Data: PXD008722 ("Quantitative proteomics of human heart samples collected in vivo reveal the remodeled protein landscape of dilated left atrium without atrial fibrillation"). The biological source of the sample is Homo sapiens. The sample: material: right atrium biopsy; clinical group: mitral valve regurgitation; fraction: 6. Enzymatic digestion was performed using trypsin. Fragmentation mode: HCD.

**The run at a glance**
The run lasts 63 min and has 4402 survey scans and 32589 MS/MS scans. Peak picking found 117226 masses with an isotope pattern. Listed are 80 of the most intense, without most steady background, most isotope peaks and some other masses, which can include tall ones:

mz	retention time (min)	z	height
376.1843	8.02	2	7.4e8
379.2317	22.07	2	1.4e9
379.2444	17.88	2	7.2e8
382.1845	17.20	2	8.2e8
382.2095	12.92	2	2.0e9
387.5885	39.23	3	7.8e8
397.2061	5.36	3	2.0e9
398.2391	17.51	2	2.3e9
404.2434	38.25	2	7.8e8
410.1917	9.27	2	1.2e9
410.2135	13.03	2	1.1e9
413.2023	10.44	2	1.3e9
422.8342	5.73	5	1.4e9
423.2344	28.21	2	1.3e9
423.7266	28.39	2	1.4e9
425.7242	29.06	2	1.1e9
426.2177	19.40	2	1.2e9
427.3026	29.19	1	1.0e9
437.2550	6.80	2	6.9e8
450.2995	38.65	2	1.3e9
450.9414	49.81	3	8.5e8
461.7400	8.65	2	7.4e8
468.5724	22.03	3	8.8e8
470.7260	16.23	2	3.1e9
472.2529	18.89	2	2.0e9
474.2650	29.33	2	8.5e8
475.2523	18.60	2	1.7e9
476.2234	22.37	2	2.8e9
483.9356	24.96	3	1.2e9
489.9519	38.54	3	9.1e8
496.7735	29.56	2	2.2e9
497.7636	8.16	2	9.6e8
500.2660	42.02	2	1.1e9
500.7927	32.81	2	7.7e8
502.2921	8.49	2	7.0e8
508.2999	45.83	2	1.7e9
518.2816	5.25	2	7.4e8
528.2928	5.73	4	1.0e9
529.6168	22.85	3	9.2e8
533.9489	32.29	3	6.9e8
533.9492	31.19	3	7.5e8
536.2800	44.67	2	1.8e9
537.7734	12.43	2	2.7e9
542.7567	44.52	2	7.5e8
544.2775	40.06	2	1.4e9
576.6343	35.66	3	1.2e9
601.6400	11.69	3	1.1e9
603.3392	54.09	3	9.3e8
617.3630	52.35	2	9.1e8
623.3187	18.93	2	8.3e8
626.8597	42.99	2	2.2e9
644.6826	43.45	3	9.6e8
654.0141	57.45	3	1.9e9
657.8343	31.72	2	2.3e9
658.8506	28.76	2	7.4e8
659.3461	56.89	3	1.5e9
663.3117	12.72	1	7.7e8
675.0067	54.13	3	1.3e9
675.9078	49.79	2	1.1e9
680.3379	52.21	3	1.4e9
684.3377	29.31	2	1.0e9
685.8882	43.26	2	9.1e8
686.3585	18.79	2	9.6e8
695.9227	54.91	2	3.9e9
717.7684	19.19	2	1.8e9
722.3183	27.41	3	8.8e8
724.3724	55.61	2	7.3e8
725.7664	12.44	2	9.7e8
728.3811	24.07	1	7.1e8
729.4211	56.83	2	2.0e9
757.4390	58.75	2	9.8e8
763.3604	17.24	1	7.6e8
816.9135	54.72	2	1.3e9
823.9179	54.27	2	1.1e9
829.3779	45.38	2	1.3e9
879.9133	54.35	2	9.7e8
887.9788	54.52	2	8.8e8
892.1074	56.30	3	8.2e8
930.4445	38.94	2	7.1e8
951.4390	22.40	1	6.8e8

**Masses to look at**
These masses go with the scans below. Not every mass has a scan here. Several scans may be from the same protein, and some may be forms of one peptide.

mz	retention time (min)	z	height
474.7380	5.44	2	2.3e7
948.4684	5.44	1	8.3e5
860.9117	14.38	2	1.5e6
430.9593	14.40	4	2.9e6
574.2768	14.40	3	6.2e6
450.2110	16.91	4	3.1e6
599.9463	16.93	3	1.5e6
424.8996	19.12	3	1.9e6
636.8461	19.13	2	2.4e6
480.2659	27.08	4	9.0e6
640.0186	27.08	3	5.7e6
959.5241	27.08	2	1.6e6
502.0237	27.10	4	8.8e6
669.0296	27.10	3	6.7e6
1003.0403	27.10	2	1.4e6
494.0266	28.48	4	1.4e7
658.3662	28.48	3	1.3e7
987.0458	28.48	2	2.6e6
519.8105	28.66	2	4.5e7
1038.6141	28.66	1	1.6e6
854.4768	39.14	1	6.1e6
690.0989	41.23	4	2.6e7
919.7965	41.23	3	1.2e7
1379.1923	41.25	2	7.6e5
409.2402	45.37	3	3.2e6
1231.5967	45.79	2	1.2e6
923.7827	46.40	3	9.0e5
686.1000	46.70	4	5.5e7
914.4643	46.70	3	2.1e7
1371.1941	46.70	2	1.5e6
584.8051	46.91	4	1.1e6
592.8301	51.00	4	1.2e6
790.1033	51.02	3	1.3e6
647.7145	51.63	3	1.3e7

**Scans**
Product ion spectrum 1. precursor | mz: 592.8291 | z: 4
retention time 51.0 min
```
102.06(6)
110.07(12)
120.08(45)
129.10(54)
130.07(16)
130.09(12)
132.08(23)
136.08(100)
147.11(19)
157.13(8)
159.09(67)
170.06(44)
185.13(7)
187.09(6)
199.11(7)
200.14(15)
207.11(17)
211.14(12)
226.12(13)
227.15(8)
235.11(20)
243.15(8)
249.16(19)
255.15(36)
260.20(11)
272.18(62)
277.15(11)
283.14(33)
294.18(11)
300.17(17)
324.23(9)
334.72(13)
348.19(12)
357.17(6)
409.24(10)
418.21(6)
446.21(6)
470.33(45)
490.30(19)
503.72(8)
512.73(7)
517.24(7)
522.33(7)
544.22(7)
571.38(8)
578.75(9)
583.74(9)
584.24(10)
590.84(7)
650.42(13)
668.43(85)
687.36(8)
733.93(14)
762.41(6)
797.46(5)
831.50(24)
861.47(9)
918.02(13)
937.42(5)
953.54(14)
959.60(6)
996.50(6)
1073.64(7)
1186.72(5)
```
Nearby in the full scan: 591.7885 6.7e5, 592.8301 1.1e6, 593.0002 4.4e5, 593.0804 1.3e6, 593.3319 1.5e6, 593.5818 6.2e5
Leading candidate: WLYALEDKYINKYPTPLIK
Reliability: 0.99
From: A-kinase anchor protein SPHKAP (SPHKAP, Q2M3C7)
Peak identities: 102.06 (imm(E)), 129.10 (y1-H2O), 130.09 (y1-NH3), 136.08 (imm(Y)), 147.11 (y1), 157.13 (int(AL-CO)), 159.09 (imm(W)), 185.13 (int(AL)), 199.11 (int(PT)), 207.11 (int(YA-CO)), 211.14 (int(PL)), 227.15 (y4-NH3^2+), 235.11 (int(YA)), 243.15 (int(NK)), 249.16 (int(LY-CO)), 260.20 (y2), 272.18 (a2), 277.15 (int(LY)), 300.17 (b2), 324.23 (int(PLI)), 334.72 (y6^2+), 348.19 (int(LYA)), 409.24 (int(PTPL)), 470.33 (y4), 522.33 (int(PTPLI)), 571.38 (y5), 650.42 (y6-H2O), 668.43 (y6), 831.50 (y7), 861.47 (y14^2+), 918.02 (y15^2+), 953.54 (y16^2+), 959.60 (y8), 1073.64 (y9), 1186.72 (y10)

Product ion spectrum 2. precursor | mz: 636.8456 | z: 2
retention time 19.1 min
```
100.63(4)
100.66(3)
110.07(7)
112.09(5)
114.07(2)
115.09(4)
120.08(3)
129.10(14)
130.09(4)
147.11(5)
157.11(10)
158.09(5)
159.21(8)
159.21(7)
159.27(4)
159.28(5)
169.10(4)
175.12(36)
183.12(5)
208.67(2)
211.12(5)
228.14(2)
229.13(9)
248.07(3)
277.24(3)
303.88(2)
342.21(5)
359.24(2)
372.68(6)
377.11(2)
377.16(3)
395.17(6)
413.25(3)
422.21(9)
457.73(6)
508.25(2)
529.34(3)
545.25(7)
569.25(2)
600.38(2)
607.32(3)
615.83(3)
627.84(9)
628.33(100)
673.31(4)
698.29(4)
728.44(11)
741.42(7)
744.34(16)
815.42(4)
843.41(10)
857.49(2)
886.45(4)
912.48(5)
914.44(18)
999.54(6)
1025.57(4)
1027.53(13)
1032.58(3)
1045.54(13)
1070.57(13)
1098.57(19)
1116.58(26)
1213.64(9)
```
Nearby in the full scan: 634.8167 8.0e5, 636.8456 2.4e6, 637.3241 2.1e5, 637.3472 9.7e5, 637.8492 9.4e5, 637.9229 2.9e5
Leading candidate: RAMGEQAVALAR
Reliability: 0.99
From: Propionyl-CoA carboxylase alpha chain, mitochondrial (PCCA, P05165)
Peak identities: 112.09 (imm(R-NH3)), 157.11 (y1-H2O), 158.09 (y1-NH3), 175.12 (y1), 211.12 (b2-NH3), 228.14 (b2), 229.13 (y2-NH3), 342.21 (y3-NH3), 359.24 (y3), 372.68 (b7^2+), 413.25 (y4-NH3), 422.21 (b8^2+), 457.73 (b9^2+), 529.34 (y5), 545.25 (b5), 600.38 (y6), 627.84 (precursor-H2O^2+), 628.33 (precursor-NH3^2+), 673.31 (b6), 728.44 (y7), 744.34 (b7), 815.42 (a8), 843.41 (b8), 857.49 (y8), 999.54 (a10), 1027.53 (b10), 1045.54 (y10), 1070.57 (a11), 1098.57 (b11), 1116.58 (y11)

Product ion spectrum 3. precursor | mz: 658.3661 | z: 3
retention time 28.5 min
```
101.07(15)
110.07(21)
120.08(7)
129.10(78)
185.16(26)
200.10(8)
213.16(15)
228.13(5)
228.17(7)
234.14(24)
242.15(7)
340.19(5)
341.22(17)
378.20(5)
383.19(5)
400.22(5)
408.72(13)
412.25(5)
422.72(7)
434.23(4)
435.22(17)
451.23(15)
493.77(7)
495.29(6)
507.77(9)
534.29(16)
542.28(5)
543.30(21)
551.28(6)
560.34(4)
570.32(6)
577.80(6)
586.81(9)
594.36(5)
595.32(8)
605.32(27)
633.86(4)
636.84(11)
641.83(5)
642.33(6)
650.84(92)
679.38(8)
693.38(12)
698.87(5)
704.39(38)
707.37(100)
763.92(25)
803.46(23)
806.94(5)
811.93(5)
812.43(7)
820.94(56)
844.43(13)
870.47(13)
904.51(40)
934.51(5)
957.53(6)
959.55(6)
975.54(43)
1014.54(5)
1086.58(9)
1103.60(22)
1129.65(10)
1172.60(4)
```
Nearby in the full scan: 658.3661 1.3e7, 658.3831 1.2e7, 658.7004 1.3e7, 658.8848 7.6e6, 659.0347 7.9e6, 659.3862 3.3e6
Leading candidate: LRNWHHGLSAQILNVKS
Reliability: 0.99
From: Isoform 4 of LIM domain-binding protein 3 (LDB3, O75112-4)
Peak identities: 101.07 (imm(Q)), 110.07 (imm(H)), 200.10 (int(AQ)), 228.13 (int(LN)), 228.17 (int(VK)), 234.14 (y2), 242.15 (int(QI)), 400.22 (int(LSAQ)), 422.72 (b6^2+), 451.23 (b7^2+), 507.77 (b8^2+), 542.28 (b9-H2O^2+), 551.28 (b9^2+), 560.34 (y5), 570.32 (b4), 577.80 (b10-H2O^2+), 586.81 (b10^2+), 633.86 (y12^2+), 641.83 (b11-H2O^2+), 642.33 (b11-H2O^2+ M+1), 650.84 (b11^2+), 679.38 (a5), 693.38 (y13-H2O^2+), 698.87 (b12-NH3^2+), 707.37 (b5), 763.92 (b13^2+), 811.93 (b14-H2O^2+), 812.43 (b14-NH3^2+), 820.94 (b14^2+), 844.43 (b6), 870.47 (b15^2+), 959.55 (y9), 1014.54 (b8), 1129.65 (y11), 1172.60 (b10)
Looks chimeric with: VLQATVVAVGSGSK (2+), giving 213.16 (b2), 341.22 (b3), 378.20 (y4), 412.25 (b4), 435.22 (y5), 534.29 (y6), 605.32 (y7), 704.39 (y8), 803.46 (y9), 904.51 (y10), 975.54 (y11), 1103.60 (y12)

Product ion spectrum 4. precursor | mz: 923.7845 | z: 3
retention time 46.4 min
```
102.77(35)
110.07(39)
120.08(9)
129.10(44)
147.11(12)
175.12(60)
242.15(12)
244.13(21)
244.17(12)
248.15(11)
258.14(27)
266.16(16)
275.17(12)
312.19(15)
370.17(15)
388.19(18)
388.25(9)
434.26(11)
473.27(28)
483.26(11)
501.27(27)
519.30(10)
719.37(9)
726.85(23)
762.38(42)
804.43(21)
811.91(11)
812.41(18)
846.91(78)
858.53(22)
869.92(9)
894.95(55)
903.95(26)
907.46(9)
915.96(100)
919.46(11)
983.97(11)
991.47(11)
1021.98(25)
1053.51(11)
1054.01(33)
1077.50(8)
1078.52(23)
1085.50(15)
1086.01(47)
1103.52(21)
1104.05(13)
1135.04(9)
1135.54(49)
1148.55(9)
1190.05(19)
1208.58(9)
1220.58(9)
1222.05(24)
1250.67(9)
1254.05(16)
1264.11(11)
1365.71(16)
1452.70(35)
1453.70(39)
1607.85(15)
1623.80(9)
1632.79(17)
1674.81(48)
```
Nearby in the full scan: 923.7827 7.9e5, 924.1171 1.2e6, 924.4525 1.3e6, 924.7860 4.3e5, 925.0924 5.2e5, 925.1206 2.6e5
Leading candidate: SGVSGIVGM(ox)EVDGLPFHNTHAEMIQK
Reliability: 0.90
From: D-glutamate cyclase, mitochondrial (DGLUCY, Q7Z3D6)
Peak identities: 110.07 (imm(H)), 120.08 (imm(F)), 129.10 (y1-H2O), 147.11 (y1), 244.13 (b3), 258.14 (y2-NH3), 275.17 (y2), 370.17 (b5-H2O), 388.19 (b5), 388.25 (y3), 473.27 (a6), 483.26 (b6-H2O), 501.27 (b6), 519.30 (y4), 719.37 (y6), 726.85 (y12^2+), 811.91 (y14^2+), 812.41 (y14^2+ M+1), 1053.51 (y9-H2O), 1085.50 (y19^2+), 1135.04 (y20^2+), 1208.58 (y10), 1452.70 (y12), 1453.70 (y12 M+1)

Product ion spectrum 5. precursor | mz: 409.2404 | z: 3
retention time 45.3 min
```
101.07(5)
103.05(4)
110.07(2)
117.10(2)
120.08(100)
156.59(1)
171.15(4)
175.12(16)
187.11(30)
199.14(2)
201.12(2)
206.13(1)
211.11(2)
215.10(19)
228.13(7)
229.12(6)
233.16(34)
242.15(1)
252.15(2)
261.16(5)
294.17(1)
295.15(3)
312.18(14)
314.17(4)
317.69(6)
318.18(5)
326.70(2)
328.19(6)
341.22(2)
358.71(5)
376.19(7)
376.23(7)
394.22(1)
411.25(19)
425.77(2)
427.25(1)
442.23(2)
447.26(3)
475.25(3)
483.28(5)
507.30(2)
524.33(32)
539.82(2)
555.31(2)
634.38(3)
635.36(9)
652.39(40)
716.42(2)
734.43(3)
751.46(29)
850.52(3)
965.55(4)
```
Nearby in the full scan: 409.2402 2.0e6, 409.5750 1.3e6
Leading candidate: FLDVVQLVHR
Reliability: 0.99
From: A-kinase anchor protein SPHKAP (SPHKAP, Q2M3C7)
Peak identities: 101.07 (imm(Q)), 110.07 (imm(H)), 120.08 (imm(F)), 156.59 (y2^2+), 171.15 (int(VV-CO)), 175.12 (y1), 187.11 (int(DV-CO)), 199.14 (int(VV)), 201.12 (int(LD-CO)), 206.13 (y3^2+), 215.10 (int(DV)), 228.13 (int(VQ)), 229.12 (int(LD)), 233.16 (a2), 242.15 (int(QL)), 261.16 (b2), 294.17 (y2-H2O), 295.15 (y2-NH3), 312.18 (y2), 314.17 (int(DVV)), 318.18 (y5-NH3^2+), 326.70 (y5^2+), 328.19 (int(LDV)), 341.22 (int(VQL)), 376.19 (b3), 376.23 (y6^2+), 394.22 (y3-NH3), 411.25 (y3), 425.77 (y7^2+), 427.25 (int(LDVV)), 442.23 (int(DVVQ)), 447.26 (a4), 475.25 (b4), 483.28 (y8^2+), 507.30 (y4-NH3), 524.33 (y4), 539.82 (y9^2+), 635.36 (y5-NH3), 652.39 (y5), 734.43 (y6-NH3), 751.46 (y6), 850.52 (y7), 965.55 (y8)

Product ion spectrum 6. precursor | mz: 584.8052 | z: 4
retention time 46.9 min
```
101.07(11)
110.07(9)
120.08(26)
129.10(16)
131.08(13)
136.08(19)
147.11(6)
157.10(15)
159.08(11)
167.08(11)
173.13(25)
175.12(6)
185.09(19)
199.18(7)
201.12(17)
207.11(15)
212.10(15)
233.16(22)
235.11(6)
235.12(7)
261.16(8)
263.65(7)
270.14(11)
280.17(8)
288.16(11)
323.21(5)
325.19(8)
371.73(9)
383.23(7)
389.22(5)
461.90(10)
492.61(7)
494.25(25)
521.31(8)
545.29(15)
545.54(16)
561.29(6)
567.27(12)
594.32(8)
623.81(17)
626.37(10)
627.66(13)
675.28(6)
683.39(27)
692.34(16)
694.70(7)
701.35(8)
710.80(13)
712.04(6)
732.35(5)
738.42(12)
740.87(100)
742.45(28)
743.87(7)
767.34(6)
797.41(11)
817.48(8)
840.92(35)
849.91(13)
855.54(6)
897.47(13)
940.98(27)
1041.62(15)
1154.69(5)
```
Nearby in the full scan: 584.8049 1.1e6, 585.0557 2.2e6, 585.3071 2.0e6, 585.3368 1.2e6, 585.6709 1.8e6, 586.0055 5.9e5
Leading candidate: ASPSLSLSLPHLSW(diox)SDRPTPR
Reliability: 0.85
From: Sorbin and SH3 domain-containing protein 1 (SORBS1, Q9BX66)
Peak identities: 110.07 (imm(H)), 131.08 (a2), 159.08 (b2), 175.12 (y1), 270.14 (int(SLS-H2O)), 288.16 (int(SLS)), 461.90 (y11^3+), 494.25 (y12^3+), 545.29 (y19^4+), 545.54 (y19^4+ M+1), 567.27 (y9^2+), 623.81 (y10^2+), 626.37 (y5), 627.66 (y16^3+), 692.34 (y11^2+), 732.35 (y12-NH3^2+), 740.87 (y12^2+), 797.41 (y13^2+), 840.92 (y14^2+), 897.47 (y15^2+), 940.98 (y16^2+)

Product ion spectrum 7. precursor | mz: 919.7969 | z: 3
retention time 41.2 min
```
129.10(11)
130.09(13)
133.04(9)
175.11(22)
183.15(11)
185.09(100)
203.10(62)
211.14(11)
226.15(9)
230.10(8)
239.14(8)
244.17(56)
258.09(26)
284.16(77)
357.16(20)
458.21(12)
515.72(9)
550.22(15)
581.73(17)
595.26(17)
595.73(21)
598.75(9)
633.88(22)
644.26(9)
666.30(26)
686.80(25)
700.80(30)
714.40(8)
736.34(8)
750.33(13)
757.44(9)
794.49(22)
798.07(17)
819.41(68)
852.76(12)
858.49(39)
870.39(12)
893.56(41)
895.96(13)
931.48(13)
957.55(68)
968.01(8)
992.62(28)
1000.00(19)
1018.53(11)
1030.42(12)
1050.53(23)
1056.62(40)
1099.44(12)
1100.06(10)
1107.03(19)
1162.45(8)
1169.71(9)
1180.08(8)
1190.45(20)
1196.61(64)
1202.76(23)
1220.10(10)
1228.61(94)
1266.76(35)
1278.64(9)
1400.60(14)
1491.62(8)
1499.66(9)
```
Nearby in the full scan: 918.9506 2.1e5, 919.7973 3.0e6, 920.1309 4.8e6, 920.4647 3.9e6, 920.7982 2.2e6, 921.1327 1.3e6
Leading candidate: TTVPC(cam)VTHAGFC(cam)C(cam)PLVVTM(ox)RPIPK
Reliability: 0.99
From: D-glutamate cyclase, mitochondrial (DGLUCY, Q7Z3D6)
Peak identities: 129.10 (y1-H2O), 130.09 (y1-NH3), 133.04 (imm(C(cam))), 175.11 (a2), 183.15 (int(PL-CO)), 185.09 (b2-H2O), 203.10 (b2), 211.14 (int(PL)), 226.15 (y2-H2O), 230.10 (int(PC(cam)-CO)), 244.17 (y2), 258.09 (int(PC(cam))), 284.16 (b3-H2O), 357.16 (int(VPC(cam))), 458.21 (int(TVPC(cam))), 595.26 (int(PC(cam)VTH)), 633.88 (y11^2+), 666.30 (b12^2+), 757.44 (y6), 794.49 (y7-CH4SO), 819.41 (y21^3+), 858.49 (y7), 893.56 (y8-CH4SO), 895.96 (y15^2+), 931.48 (y16^2+), 957.55 (y8), 968.01 (y17-CH4SO^2+), 992.62 (y9-CH4SO), 1000.00 (y17^2+), 1018.53 (y18-CH4SO^2+), 1050.53 (y18^2+), 1056.62 (y9), 1100.06 (y19^2+), 1169.71 (y10), 1180.08 (y20^2+), 1196.61 (y21-CH4SO^2+), 1202.76 (y11-CH4SO), 1220.10 (y21-NH3^2+), 1228.61 (y21^2+), 1266.76 (y11), 1491.62 (b13)

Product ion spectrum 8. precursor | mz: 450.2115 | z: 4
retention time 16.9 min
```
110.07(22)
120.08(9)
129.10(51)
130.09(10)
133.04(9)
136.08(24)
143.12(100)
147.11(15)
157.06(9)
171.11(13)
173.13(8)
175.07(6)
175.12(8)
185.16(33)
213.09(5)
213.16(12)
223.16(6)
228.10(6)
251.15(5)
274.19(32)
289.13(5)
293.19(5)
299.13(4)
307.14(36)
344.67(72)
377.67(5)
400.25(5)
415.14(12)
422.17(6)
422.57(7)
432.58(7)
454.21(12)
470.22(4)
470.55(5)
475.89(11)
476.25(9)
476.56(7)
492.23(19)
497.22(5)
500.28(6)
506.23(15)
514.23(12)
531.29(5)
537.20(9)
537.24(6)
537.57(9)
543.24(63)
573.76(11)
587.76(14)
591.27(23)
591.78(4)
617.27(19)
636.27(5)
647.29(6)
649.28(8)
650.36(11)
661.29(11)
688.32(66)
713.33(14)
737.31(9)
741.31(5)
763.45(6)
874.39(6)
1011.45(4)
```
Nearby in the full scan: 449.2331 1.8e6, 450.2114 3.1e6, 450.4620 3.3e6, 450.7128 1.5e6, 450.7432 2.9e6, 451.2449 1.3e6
Leading candidate: GLSDKQ(deam)REEHYFC(cam)K
Reliability: 0.95
From: ADP-ribose glycohydrolase MACROD1 (MACROD1, Q9BQ69)
Peak identities: 110.07 (imm(H)), 120.08 (imm(F)), 129.10 (y1-H2O), 130.09 (y1-NH3), 133.04 (imm(C(cam))), 136.08 (imm(Y)), 143.12 (a2), 147.11 (y1), 171.11 (b2), 289.13 (y2-H2O), 307.14 (y2), 377.67 (y5^2+), 454.21 (y3), 475.89 (y10^3+), 514.23 (y11^3+), 543.24 (y12^3+), 617.27 (y4), 649.28 (y9^2+), 713.33 (y10^2+), 737.31 (y5-NH3)

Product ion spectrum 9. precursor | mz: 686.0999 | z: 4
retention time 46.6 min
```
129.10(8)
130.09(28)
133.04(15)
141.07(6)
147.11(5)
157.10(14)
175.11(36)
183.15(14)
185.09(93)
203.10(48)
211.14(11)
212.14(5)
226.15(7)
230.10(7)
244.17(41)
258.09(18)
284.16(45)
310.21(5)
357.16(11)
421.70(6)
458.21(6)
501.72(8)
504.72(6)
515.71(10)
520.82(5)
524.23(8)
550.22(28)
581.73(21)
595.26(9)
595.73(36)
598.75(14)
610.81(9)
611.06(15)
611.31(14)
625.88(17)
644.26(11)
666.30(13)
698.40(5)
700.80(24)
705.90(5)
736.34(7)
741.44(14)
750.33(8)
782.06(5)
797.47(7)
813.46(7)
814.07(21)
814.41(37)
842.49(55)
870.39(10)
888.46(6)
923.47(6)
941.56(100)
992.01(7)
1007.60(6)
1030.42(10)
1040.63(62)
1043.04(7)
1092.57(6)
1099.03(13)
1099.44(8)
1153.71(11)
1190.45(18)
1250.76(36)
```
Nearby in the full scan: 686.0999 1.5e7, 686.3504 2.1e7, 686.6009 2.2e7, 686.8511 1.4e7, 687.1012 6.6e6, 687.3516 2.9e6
Against scan 7, this peptide measures about 16.00 Da lighter. Recurring here: scan 7's b2, b12^2+ and y2. Shifted by that mass: scan 7's y6 to 741.44, y7 to 842.49, y8 to 941.56, y9 to 1040.63, y10 to 1153.71.
Leading candidate: TTVPC(cam)VTHAGFC(cam)C(cam)PLVVTMRPIPK
Reliability: 0.99
From: D-glutamate cyclase, mitochondrial (DGLUCY, Q7Z3D6)
Peak identities: 129.10 (y1-H2O), 130.09 (y1-NH3), 133.04 (imm(C(cam))), 147.11 (y1), 175.11 (a2), 183.15 (int(PL-CO)), 185.09 (b2-H2O), 203.10 (b2), 211.14 (int(PL)), 226.15 (y2-H2O), 230.10 (int(PC(cam)-CO)), 244.17 (y2), 258.09 (int(PC(cam))), 284.16 (b3-H2O), 310.21 (int(PLV)), 357.16 (int(VPC(cam))), 458.21 (int(TVPC(cam))), 520.82 (y9^2+), 595.26 (int(PC(cam)VTH)), 610.81 (y21^4+), 611.06 (y21^4+ M+1), 611.31 (y21^4+ M+2), 625.88 (y11^2+), 666.30 (b12^2+), 705.90 (y12^2+), 741.44 (y6), 814.07 (y21^3+), 814.41 (y21^3+ M+1), 842.49 (y7), 941.56 (y8), 992.01 (y17^2+), 1040.63 (y9), 1153.71 (y10), 1250.76 (y11)

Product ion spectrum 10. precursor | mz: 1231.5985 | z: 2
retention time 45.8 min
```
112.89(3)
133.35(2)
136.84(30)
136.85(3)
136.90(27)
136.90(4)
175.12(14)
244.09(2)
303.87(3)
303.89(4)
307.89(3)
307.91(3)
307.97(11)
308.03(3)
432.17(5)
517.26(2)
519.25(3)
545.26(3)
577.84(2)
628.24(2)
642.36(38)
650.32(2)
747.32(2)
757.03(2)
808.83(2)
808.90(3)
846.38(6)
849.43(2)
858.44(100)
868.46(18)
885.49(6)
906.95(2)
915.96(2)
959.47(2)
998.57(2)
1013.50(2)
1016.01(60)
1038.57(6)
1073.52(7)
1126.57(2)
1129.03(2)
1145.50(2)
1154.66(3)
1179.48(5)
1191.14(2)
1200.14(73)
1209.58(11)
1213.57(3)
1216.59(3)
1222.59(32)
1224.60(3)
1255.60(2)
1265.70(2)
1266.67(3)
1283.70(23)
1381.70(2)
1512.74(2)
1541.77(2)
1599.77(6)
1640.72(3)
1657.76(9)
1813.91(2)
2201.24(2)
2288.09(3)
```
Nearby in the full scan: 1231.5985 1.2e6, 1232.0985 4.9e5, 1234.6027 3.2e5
Leading candidate: STQDLSDVSMDEVGIPLRNTER
Reliability: 0.99
From: Sorbin and SH3 domain-containing protein 1 (SORBS1, Q9BX66)
Peak identities: 175.12 (y1), 244.09 (int(QD)), 432.17 (b4), 517.26 (a5), 519.25 (y4), 545.26 (b5), 642.36 (y11^2+), 747.32 (b7), 808.90 (y14^2+), 846.38 (b8), 849.43 (y15-H2O^2+), 858.44 (y15^2+), 868.46 (y7-NH3), 885.49 (y7), 906.95 (y16-H2O^2+), 915.96 (y16^2+), 959.47 (y17^2+), 998.57 (y8), 1016.01 (y18^2+), 1038.57 (y9-NH3), 1073.52 (y19^2+), 1129.03 (y20-NH3^2+), 1154.66 (y10), 1179.48 (b11), 1222.59 (precursor-H2O^2+), 1265.70 (y11-H2O), 1266.67 (y11-NH3), 1283.70 (y11), 1381.70 (y12-NH3), 1512.74 (y13-NH3), 1599.77 (y14-NH3), 2288.09 (b21)

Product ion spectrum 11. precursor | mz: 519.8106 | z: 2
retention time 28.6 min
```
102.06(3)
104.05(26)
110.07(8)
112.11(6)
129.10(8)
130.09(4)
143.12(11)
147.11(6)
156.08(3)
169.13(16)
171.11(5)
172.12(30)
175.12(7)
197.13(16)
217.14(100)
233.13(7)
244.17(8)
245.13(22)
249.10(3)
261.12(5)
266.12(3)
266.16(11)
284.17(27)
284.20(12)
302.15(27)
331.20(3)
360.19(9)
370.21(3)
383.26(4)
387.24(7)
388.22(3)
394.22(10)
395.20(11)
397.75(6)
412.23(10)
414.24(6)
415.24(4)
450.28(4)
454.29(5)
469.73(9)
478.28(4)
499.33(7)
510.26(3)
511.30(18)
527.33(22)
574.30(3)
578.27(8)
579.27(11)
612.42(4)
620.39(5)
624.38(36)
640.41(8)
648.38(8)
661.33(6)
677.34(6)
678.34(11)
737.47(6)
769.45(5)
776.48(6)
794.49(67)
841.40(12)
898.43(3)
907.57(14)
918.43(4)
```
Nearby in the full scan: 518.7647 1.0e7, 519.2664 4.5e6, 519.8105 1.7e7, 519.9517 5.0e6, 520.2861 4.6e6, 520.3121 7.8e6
Leading candidate: MLGILVQHK
Reliability: 0.99
From: D-glutamate cyclase, mitochondrial (DGLUCY, Q7Z3D6)
Peak identities: 104.05 (imm(M)), 110.07 (imm(H)), 129.10 (y1-H2O), 130.09 (y1-NH3), 143.12 (int(LG-CO)), 147.11 (y1), 171.11 (int(LG)), 217.14 (a2), 245.13 (b2), 266.12 (int(QH)), 266.16 (y2-H2O), 284.17 (y2), 284.20 (int(LGI)), 302.15 (b3), 383.26 (int(GILV)), 387.24 (a4), 394.22 (y3-H2O), 395.20 (y3-NH3), 397.75 (y7^2+), 412.23 (y3), 415.24 (b4), 454.29 (y8^2+), 478.28 (int(LVQH)), 511.30 (y4), 624.38 (y5), 737.47 (y6), 794.49 (y7), 907.57 (y8)
Looks chimeric with: GRTVIIEQSWGSPK (3+), giving 244.17 (y2), 331.20 (y3), 388.22 (y4), 414.24 (b4), 527.33 (b5), 574.30 (y5), 640.41 (b6), 661.33 (y6), 769.45 (b7), 918.43 (y8)

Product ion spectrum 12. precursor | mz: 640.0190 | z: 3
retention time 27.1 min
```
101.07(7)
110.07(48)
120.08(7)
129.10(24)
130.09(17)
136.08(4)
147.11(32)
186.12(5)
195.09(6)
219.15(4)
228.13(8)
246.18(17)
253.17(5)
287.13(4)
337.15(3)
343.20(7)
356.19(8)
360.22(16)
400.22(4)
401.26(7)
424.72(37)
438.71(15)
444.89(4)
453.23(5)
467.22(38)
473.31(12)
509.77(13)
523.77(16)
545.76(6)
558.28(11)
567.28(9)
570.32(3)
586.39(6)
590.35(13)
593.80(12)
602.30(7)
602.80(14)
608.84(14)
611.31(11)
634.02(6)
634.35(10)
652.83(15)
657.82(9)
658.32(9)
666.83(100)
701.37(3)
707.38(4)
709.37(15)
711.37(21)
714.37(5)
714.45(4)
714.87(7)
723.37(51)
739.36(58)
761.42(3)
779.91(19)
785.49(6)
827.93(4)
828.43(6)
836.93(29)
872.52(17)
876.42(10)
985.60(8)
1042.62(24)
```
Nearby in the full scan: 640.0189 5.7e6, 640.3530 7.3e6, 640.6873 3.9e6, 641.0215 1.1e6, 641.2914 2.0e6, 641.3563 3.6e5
Leading candidate: LRNW(diox)HHGLSAQILNVK
Reliability: 0.85
From: Isoform 4 of LIM domain-binding protein 3 (LDB3, O75112-4)
Peak identities: 101.07 (imm(Q)), 110.07 (imm(H)), 129.10 (y1-H2O), 130.09 (y1-NH3), 147.11 (y1), 195.09 (int(HG)), 228.13 (int(LN)), 246.18 (y2), 253.17 (b2-NH3), 287.13 (int(SAQ)), 343.20 (y3-NH3), 360.22 (y3), 400.22 (int(LSAQ)), 438.71 (b6^2+), 467.22 (b7^2+), 473.31 (y4), 523.77 (b8^2+), 558.28 (b9-H2O^2+), 567.28 (b9^2+), 586.39 (y5), 590.35 (y11^2+), 593.80 (b10-H2O^2+), 602.30 (b4), 602.80 (b10^2+), 634.02 (precursor-H2O^3+), 634.35 (precursor-NH3^3+), 657.82 (b11-H2O^2+), 658.32 (b11-H2O^2+ M+1), 666.83 (b11^2+), 711.37 (a5), 714.37 (b12-H2O^2+), 714.45 (y6), 714.87 (b12-NH3^2+), 723.37 (b12^2+), 739.36 (b5), 779.91 (b13^2+), 785.49 (y7), 827.93 (b14-H2O^2+), 828.43 (b14-NH3^2+), 836.93 (b14^2+), 872.52 (y8), 876.42 (b6), 985.60 (y9), 1042.62 (y10)

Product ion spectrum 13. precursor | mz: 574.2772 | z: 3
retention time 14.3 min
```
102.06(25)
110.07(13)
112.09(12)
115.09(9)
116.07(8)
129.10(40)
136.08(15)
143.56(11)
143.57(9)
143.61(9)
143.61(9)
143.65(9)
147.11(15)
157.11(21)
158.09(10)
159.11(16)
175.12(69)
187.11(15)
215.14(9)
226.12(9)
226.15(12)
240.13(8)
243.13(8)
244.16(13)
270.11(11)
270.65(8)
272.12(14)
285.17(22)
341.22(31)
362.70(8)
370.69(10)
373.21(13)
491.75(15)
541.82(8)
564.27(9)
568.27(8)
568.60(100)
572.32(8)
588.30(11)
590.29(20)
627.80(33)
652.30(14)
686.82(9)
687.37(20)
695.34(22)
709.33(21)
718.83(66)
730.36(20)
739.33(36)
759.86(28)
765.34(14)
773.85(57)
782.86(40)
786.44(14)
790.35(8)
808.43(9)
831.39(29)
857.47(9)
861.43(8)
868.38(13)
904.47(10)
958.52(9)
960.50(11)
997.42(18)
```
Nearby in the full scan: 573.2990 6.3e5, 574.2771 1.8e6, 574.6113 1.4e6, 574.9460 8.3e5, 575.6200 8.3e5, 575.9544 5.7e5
Leading candidate: RQPWREESGQYER
Reliability: 0.99
From: Sorbin and SH3 domain-containing protein 1 (SORBS1, Q9BX66)
Peak identities: 102.06 (imm(E)), 112.09 (imm(R-NH3)), 136.08 (imm(Y)), 157.11 (y1-H2O), 158.09 (y1-NH3), 175.12 (y1), 226.12 (int(QP)), 285.17 (b2), 362.70 (b5^2+), 491.75 (b7^2+), 568.27 (precursor-H2O^3+), 568.60 (precursor-NH3^3+), 627.80 (b10^2+), 652.30 (y5), 709.33 (b11^2+), 718.83 (y11^2+), 739.33 (y6), 765.34 (b12-NH3^2+), 773.85 (b12^2+), 782.86 (y12^2+), 868.38 (y7), 997.42 (y8)

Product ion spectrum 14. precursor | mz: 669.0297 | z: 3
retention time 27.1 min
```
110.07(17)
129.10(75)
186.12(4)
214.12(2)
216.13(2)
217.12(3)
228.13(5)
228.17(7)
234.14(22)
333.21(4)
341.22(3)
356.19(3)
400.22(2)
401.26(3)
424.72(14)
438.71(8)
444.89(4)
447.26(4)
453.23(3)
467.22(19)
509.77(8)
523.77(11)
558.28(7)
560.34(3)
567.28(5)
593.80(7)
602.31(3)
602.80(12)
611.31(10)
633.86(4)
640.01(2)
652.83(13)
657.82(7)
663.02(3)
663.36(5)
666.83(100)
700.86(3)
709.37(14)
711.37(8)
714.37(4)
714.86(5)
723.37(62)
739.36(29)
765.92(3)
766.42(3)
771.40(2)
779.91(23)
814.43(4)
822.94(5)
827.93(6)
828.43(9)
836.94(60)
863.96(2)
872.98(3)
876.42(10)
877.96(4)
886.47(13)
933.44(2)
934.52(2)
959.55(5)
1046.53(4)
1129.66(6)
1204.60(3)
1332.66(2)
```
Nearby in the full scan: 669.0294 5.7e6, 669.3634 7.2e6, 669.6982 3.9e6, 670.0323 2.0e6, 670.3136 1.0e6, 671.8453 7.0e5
Against scan 3, this peptide measures about 31.99 Da heavier. Shared peaks include that scan's y2, y5, y9, y11 and y12^2+. Moved by the same mass, divided by the ion's charge: that scan's b4 to 602.31, b5 to 739.36, b6 to 876.42, b6^2+ to 438.71, b7^2+ to 467.22.
Leading candidate: LRNW(diox)HHGLSAQILNVKS
Reliability: 0.85
From: Isoform 4 of LIM domain-binding protein 3 (LDB3, O75112-4)
Peak identities: 110.07 (imm(H)), 186.12 (int(NV-CO)), 214.12 (int(NV)), 216.13 (y2-H2O), 217.12 (y2-NH3), 228.13 (int(LN)), 228.17 (int(VK)), 234.14 (y2), 333.21 (y3), 341.22 (int(ILN)), 400.22 (int(LSAQ)), 438.71 (b6^2+), 447.26 (y4), 467.22 (b7^2+), 523.77 (b8^2+), 558.28 (b9-H2O^2+), 560.34 (y5), 567.28 (b9^2+), 593.80 (b10-H2O^2+), 602.31 (b4), 602.80 (b10^2+), 633.86 (y12^2+), 657.82 (b11-H2O^2+), 663.02 (precursor-H2O^3+), 663.36 (precursor-NH3^3+), 666.83 (b11^2+), 711.37 (a5), 714.37 (b12-H2O^2+), 714.86 (b12-NH3^2+), 723.37 (b12^2+), 739.36 (b5), 771.40 (b13-NH3^2+), 779.91 (b13^2+), 827.93 (b14-H2O^2+), 828.43 (b14-NH3^2+), 836.94 (b14^2+), 876.42 (b6), 877.96 (b15-NH3^2+), 886.47 (b15^2+), 933.44 (b7), 959.55 (y9), 1046.53 (b8), 1129.66 (y11), 1204.60 (b10), 1332.66 (b11)

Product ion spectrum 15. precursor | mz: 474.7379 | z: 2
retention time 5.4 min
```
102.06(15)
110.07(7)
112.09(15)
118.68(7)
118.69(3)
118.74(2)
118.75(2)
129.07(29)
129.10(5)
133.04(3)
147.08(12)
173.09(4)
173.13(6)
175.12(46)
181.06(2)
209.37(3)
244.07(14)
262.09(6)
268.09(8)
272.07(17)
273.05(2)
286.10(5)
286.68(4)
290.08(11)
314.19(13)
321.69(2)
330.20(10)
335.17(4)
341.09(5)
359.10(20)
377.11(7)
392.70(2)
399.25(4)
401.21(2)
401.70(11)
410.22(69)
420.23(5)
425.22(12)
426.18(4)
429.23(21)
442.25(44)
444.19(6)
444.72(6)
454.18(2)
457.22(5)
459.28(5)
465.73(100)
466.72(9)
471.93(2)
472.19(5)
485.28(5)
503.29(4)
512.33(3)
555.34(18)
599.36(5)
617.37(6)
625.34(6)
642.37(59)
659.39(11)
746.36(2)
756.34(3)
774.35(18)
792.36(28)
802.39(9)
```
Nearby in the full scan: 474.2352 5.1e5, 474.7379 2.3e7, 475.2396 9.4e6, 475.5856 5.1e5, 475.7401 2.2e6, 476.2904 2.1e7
Leading candidate: EC(cam)SIQRR
Reliability: 0.95
From: Propionyl-CoA carboxylase alpha chain, mitochondrial (PCCA, P05165)
Peak identities: 102.06 (a1), 112.09 (imm(R-NH3)), 133.04 (imm(C(cam))), 175.12 (y1), 262.09 (a2), 272.07 (b2-H2O), 286.68 (y4^2+), 290.08 (b2), 314.19 (y2-NH3), 321.69 (y5-NH3^2+), 330.20 (y5^2+), 359.10 (b3-H2O), 377.11 (b3), 401.21 (y6-H2O^2+), 401.70 (y6-NH3^2+), 410.22 (y6^2+), 442.25 (y3-NH3), 459.28 (y3), 465.73 (precursor-H2O^2+), 472.19 (b4-H2O), 485.28 (int(SIQR)), 555.34 (y4-NH3), 642.37 (y5-NH3), 659.39 (y5), 746.36 (a6), 756.34 (b6-H2O), 774.35 (b6), 802.39 (y6-NH3)

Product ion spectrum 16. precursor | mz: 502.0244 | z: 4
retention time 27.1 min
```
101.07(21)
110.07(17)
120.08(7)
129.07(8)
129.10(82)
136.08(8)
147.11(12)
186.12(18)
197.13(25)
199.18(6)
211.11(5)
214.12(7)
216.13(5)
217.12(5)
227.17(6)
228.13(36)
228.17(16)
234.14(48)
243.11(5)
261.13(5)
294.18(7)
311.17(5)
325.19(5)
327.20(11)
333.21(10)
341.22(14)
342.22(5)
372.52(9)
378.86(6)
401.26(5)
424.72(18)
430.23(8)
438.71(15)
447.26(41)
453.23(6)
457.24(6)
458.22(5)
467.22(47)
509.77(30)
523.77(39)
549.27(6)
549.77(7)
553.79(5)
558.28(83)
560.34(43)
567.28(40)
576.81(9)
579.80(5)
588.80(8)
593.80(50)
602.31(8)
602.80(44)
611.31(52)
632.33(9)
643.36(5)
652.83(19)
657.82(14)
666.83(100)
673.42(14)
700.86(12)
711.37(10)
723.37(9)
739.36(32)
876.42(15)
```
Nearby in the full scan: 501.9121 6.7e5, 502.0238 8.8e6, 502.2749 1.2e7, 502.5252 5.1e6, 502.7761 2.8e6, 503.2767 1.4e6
The same neutral mass as scan 14, in a different charge state and at about the same time. The peaks in common include that scan's b9^2+, b10^2+, b11^2+, b12^2+, y2, y3, y4 and y5.
Leading candidate: LRNW(diox)HHGLSAQILNVKS
Reliability: 0.85
From: Isoform 4 of LIM domain-binding protein 3 (LDB3, O75112-4)
Peak identities: 101.07 (imm(Q)), 110.07 (imm(H)), 186.12 (int(NV-CO)), 199.18 (int(IL-CO)), 214.12 (int(NV)), 216.13 (y2-H2O), 217.12 (y2-NH3), 227.17 (int(IL)), 228.13 (int(LN)), 228.17 (int(VK)), 234.14 (y2), 327.20 (int(LNV)), 333.21 (y3), 341.22 (int(ILN)), 342.22 (int(NVK)), 430.23 (y4-NH3), 438.71 (b6^2+), 447.26 (y4), 458.22 (b7-H2O^2+), 467.22 (b7^2+), 523.77 (b8^2+), 558.28 (b9-H2O^2+), 560.34 (y5), 567.28 (b9^2+), 593.80 (b10-H2O^2+), 602.31 (b4), 602.80 (b10^2+), 657.82 (b11-H2O^2+), 666.83 (b11^2+), 673.42 (y6), 711.37 (a5), 723.37 (b12^2+), 739.36 (b5), 876.42 (b6)

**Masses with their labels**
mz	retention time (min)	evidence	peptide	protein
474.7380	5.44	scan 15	EC(cam)SIQRR	PCCA
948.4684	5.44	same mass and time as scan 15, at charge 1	EC(cam)SIQRR	PCCA
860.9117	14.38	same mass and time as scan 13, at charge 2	RQPWREESGQYER	SORBS1
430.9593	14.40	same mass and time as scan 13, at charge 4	RQPWREESGQYER	SORBS1
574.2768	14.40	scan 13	RQPWREESGQYER	SORBS1
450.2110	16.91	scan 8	GLSDKQ(deam)REEHYFC(cam)K	MACROD1
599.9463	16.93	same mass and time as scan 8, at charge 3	GLSDKQ(deam)REEHYFC(cam)K	MACROD1
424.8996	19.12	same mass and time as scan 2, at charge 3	RAMGEQAVALAR	PCCA
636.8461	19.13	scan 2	RAMGEQAVALAR	PCCA
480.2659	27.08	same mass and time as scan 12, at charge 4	LRNW(diox)HHGLSAQILNVK	LDB3
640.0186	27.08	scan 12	LRNW(diox)HHGLSAQILNVK	LDB3
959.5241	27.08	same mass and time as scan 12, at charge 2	LRNW(diox)HHGLSAQILNVK	LDB3
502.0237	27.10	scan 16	LRNW(diox)HHGLSAQILNVKS	LDB3
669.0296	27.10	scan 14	LRNW(diox)HHGLSAQILNVKS	LDB3
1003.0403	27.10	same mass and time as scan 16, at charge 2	LRNW(diox)HHGLSAQILNVKS	LDB3
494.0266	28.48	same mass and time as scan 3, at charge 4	LRNWHHGLSAQILNVKS	LDB3
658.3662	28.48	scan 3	LRNWHHGLSAQILNVKS	LDB3
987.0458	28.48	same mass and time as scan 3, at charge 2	LRNWHHGLSAQILNVKS	LDB3
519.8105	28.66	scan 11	MLGILVQHK	DGLUCY
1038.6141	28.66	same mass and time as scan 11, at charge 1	MLGILVQHK	DGLUCY
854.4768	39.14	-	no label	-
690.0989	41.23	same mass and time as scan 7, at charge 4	TTVPC(cam)VTHAGFC(cam)C(cam)PLVVTM(ox)RPIPK	DGLUCY
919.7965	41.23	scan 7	TTVPC(cam)VTHAGFC(cam)C(cam)PLVVTM(ox)RPIPK	DGLUCY
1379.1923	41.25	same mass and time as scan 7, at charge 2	TTVPC(cam)VTHAGFC(cam)C(cam)PLVVTM(ox)RPIPK	DGLUCY
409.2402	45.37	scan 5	FLDVVQLVHR	SPHKAP
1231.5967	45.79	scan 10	STQDLSDVSMDEVGIPLRNTER	SORBS1
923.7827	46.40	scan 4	SGVSGIVGM(ox)EVDGLPFHNTHAEMIQK	DGLUCY
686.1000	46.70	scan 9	TTVPC(cam)VTHAGFC(cam)C(cam)PLVVTMRPIPK	DGLUCY
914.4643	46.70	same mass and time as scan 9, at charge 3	TTVPC(cam)VTHAGFC(cam)C(cam)PLVVTMRPIPK	DGLUCY
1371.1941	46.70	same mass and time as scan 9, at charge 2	TTVPC(cam)VTHAGFC(cam)C(cam)PLVVTMRPIPK	DGLUCY
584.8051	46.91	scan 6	ASPSLSLSLPHLSW(diox)SDRPTPR	SORBS1
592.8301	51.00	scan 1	WLYALEDKYINKYPTPLIK	SPHKAP
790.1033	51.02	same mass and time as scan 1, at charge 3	WLYALEDKYINKYPTPLIK	SPHKAP
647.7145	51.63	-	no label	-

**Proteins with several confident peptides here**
- Scans 1 and 5: 2 peptides of A-kinase anchor protein SPHKAP (SPHKAP, Q2M3C7). These scans cover residues 264-282 and 1654-1663 of its 1700 residues.
- Scans 2 and 15: 2 peptides of Propionyl-CoA carboxylase alpha chain, mitochondrial (PCCA, P05165). These scans cover residues 289-295 and 314-325 of its 728 residues.
- Scans 3, 12, 14 and 16: 2 peptides of Isoform 4 of LIM domain-binding protein 3 (LDB3, O75112-4). These scans cover residues 382-398 of its 398 residues.
- Scans 4, 7, 9 and 11: 3 peptides of D-glutamate cyclase, mitochondrial (DGLUCY, Q7Z3D6). These scans cover residues 148-171, 571-579 and 582-607 of its 616 residues.
- Scans 6, 10 and 13: 3 peptides of Sorbin and SH3 domain-containing protein 1 (SORBS1, Q9BX66). These scans cover residues 369-390, 1027-1047 and 1117-1129 of its 1292 residues.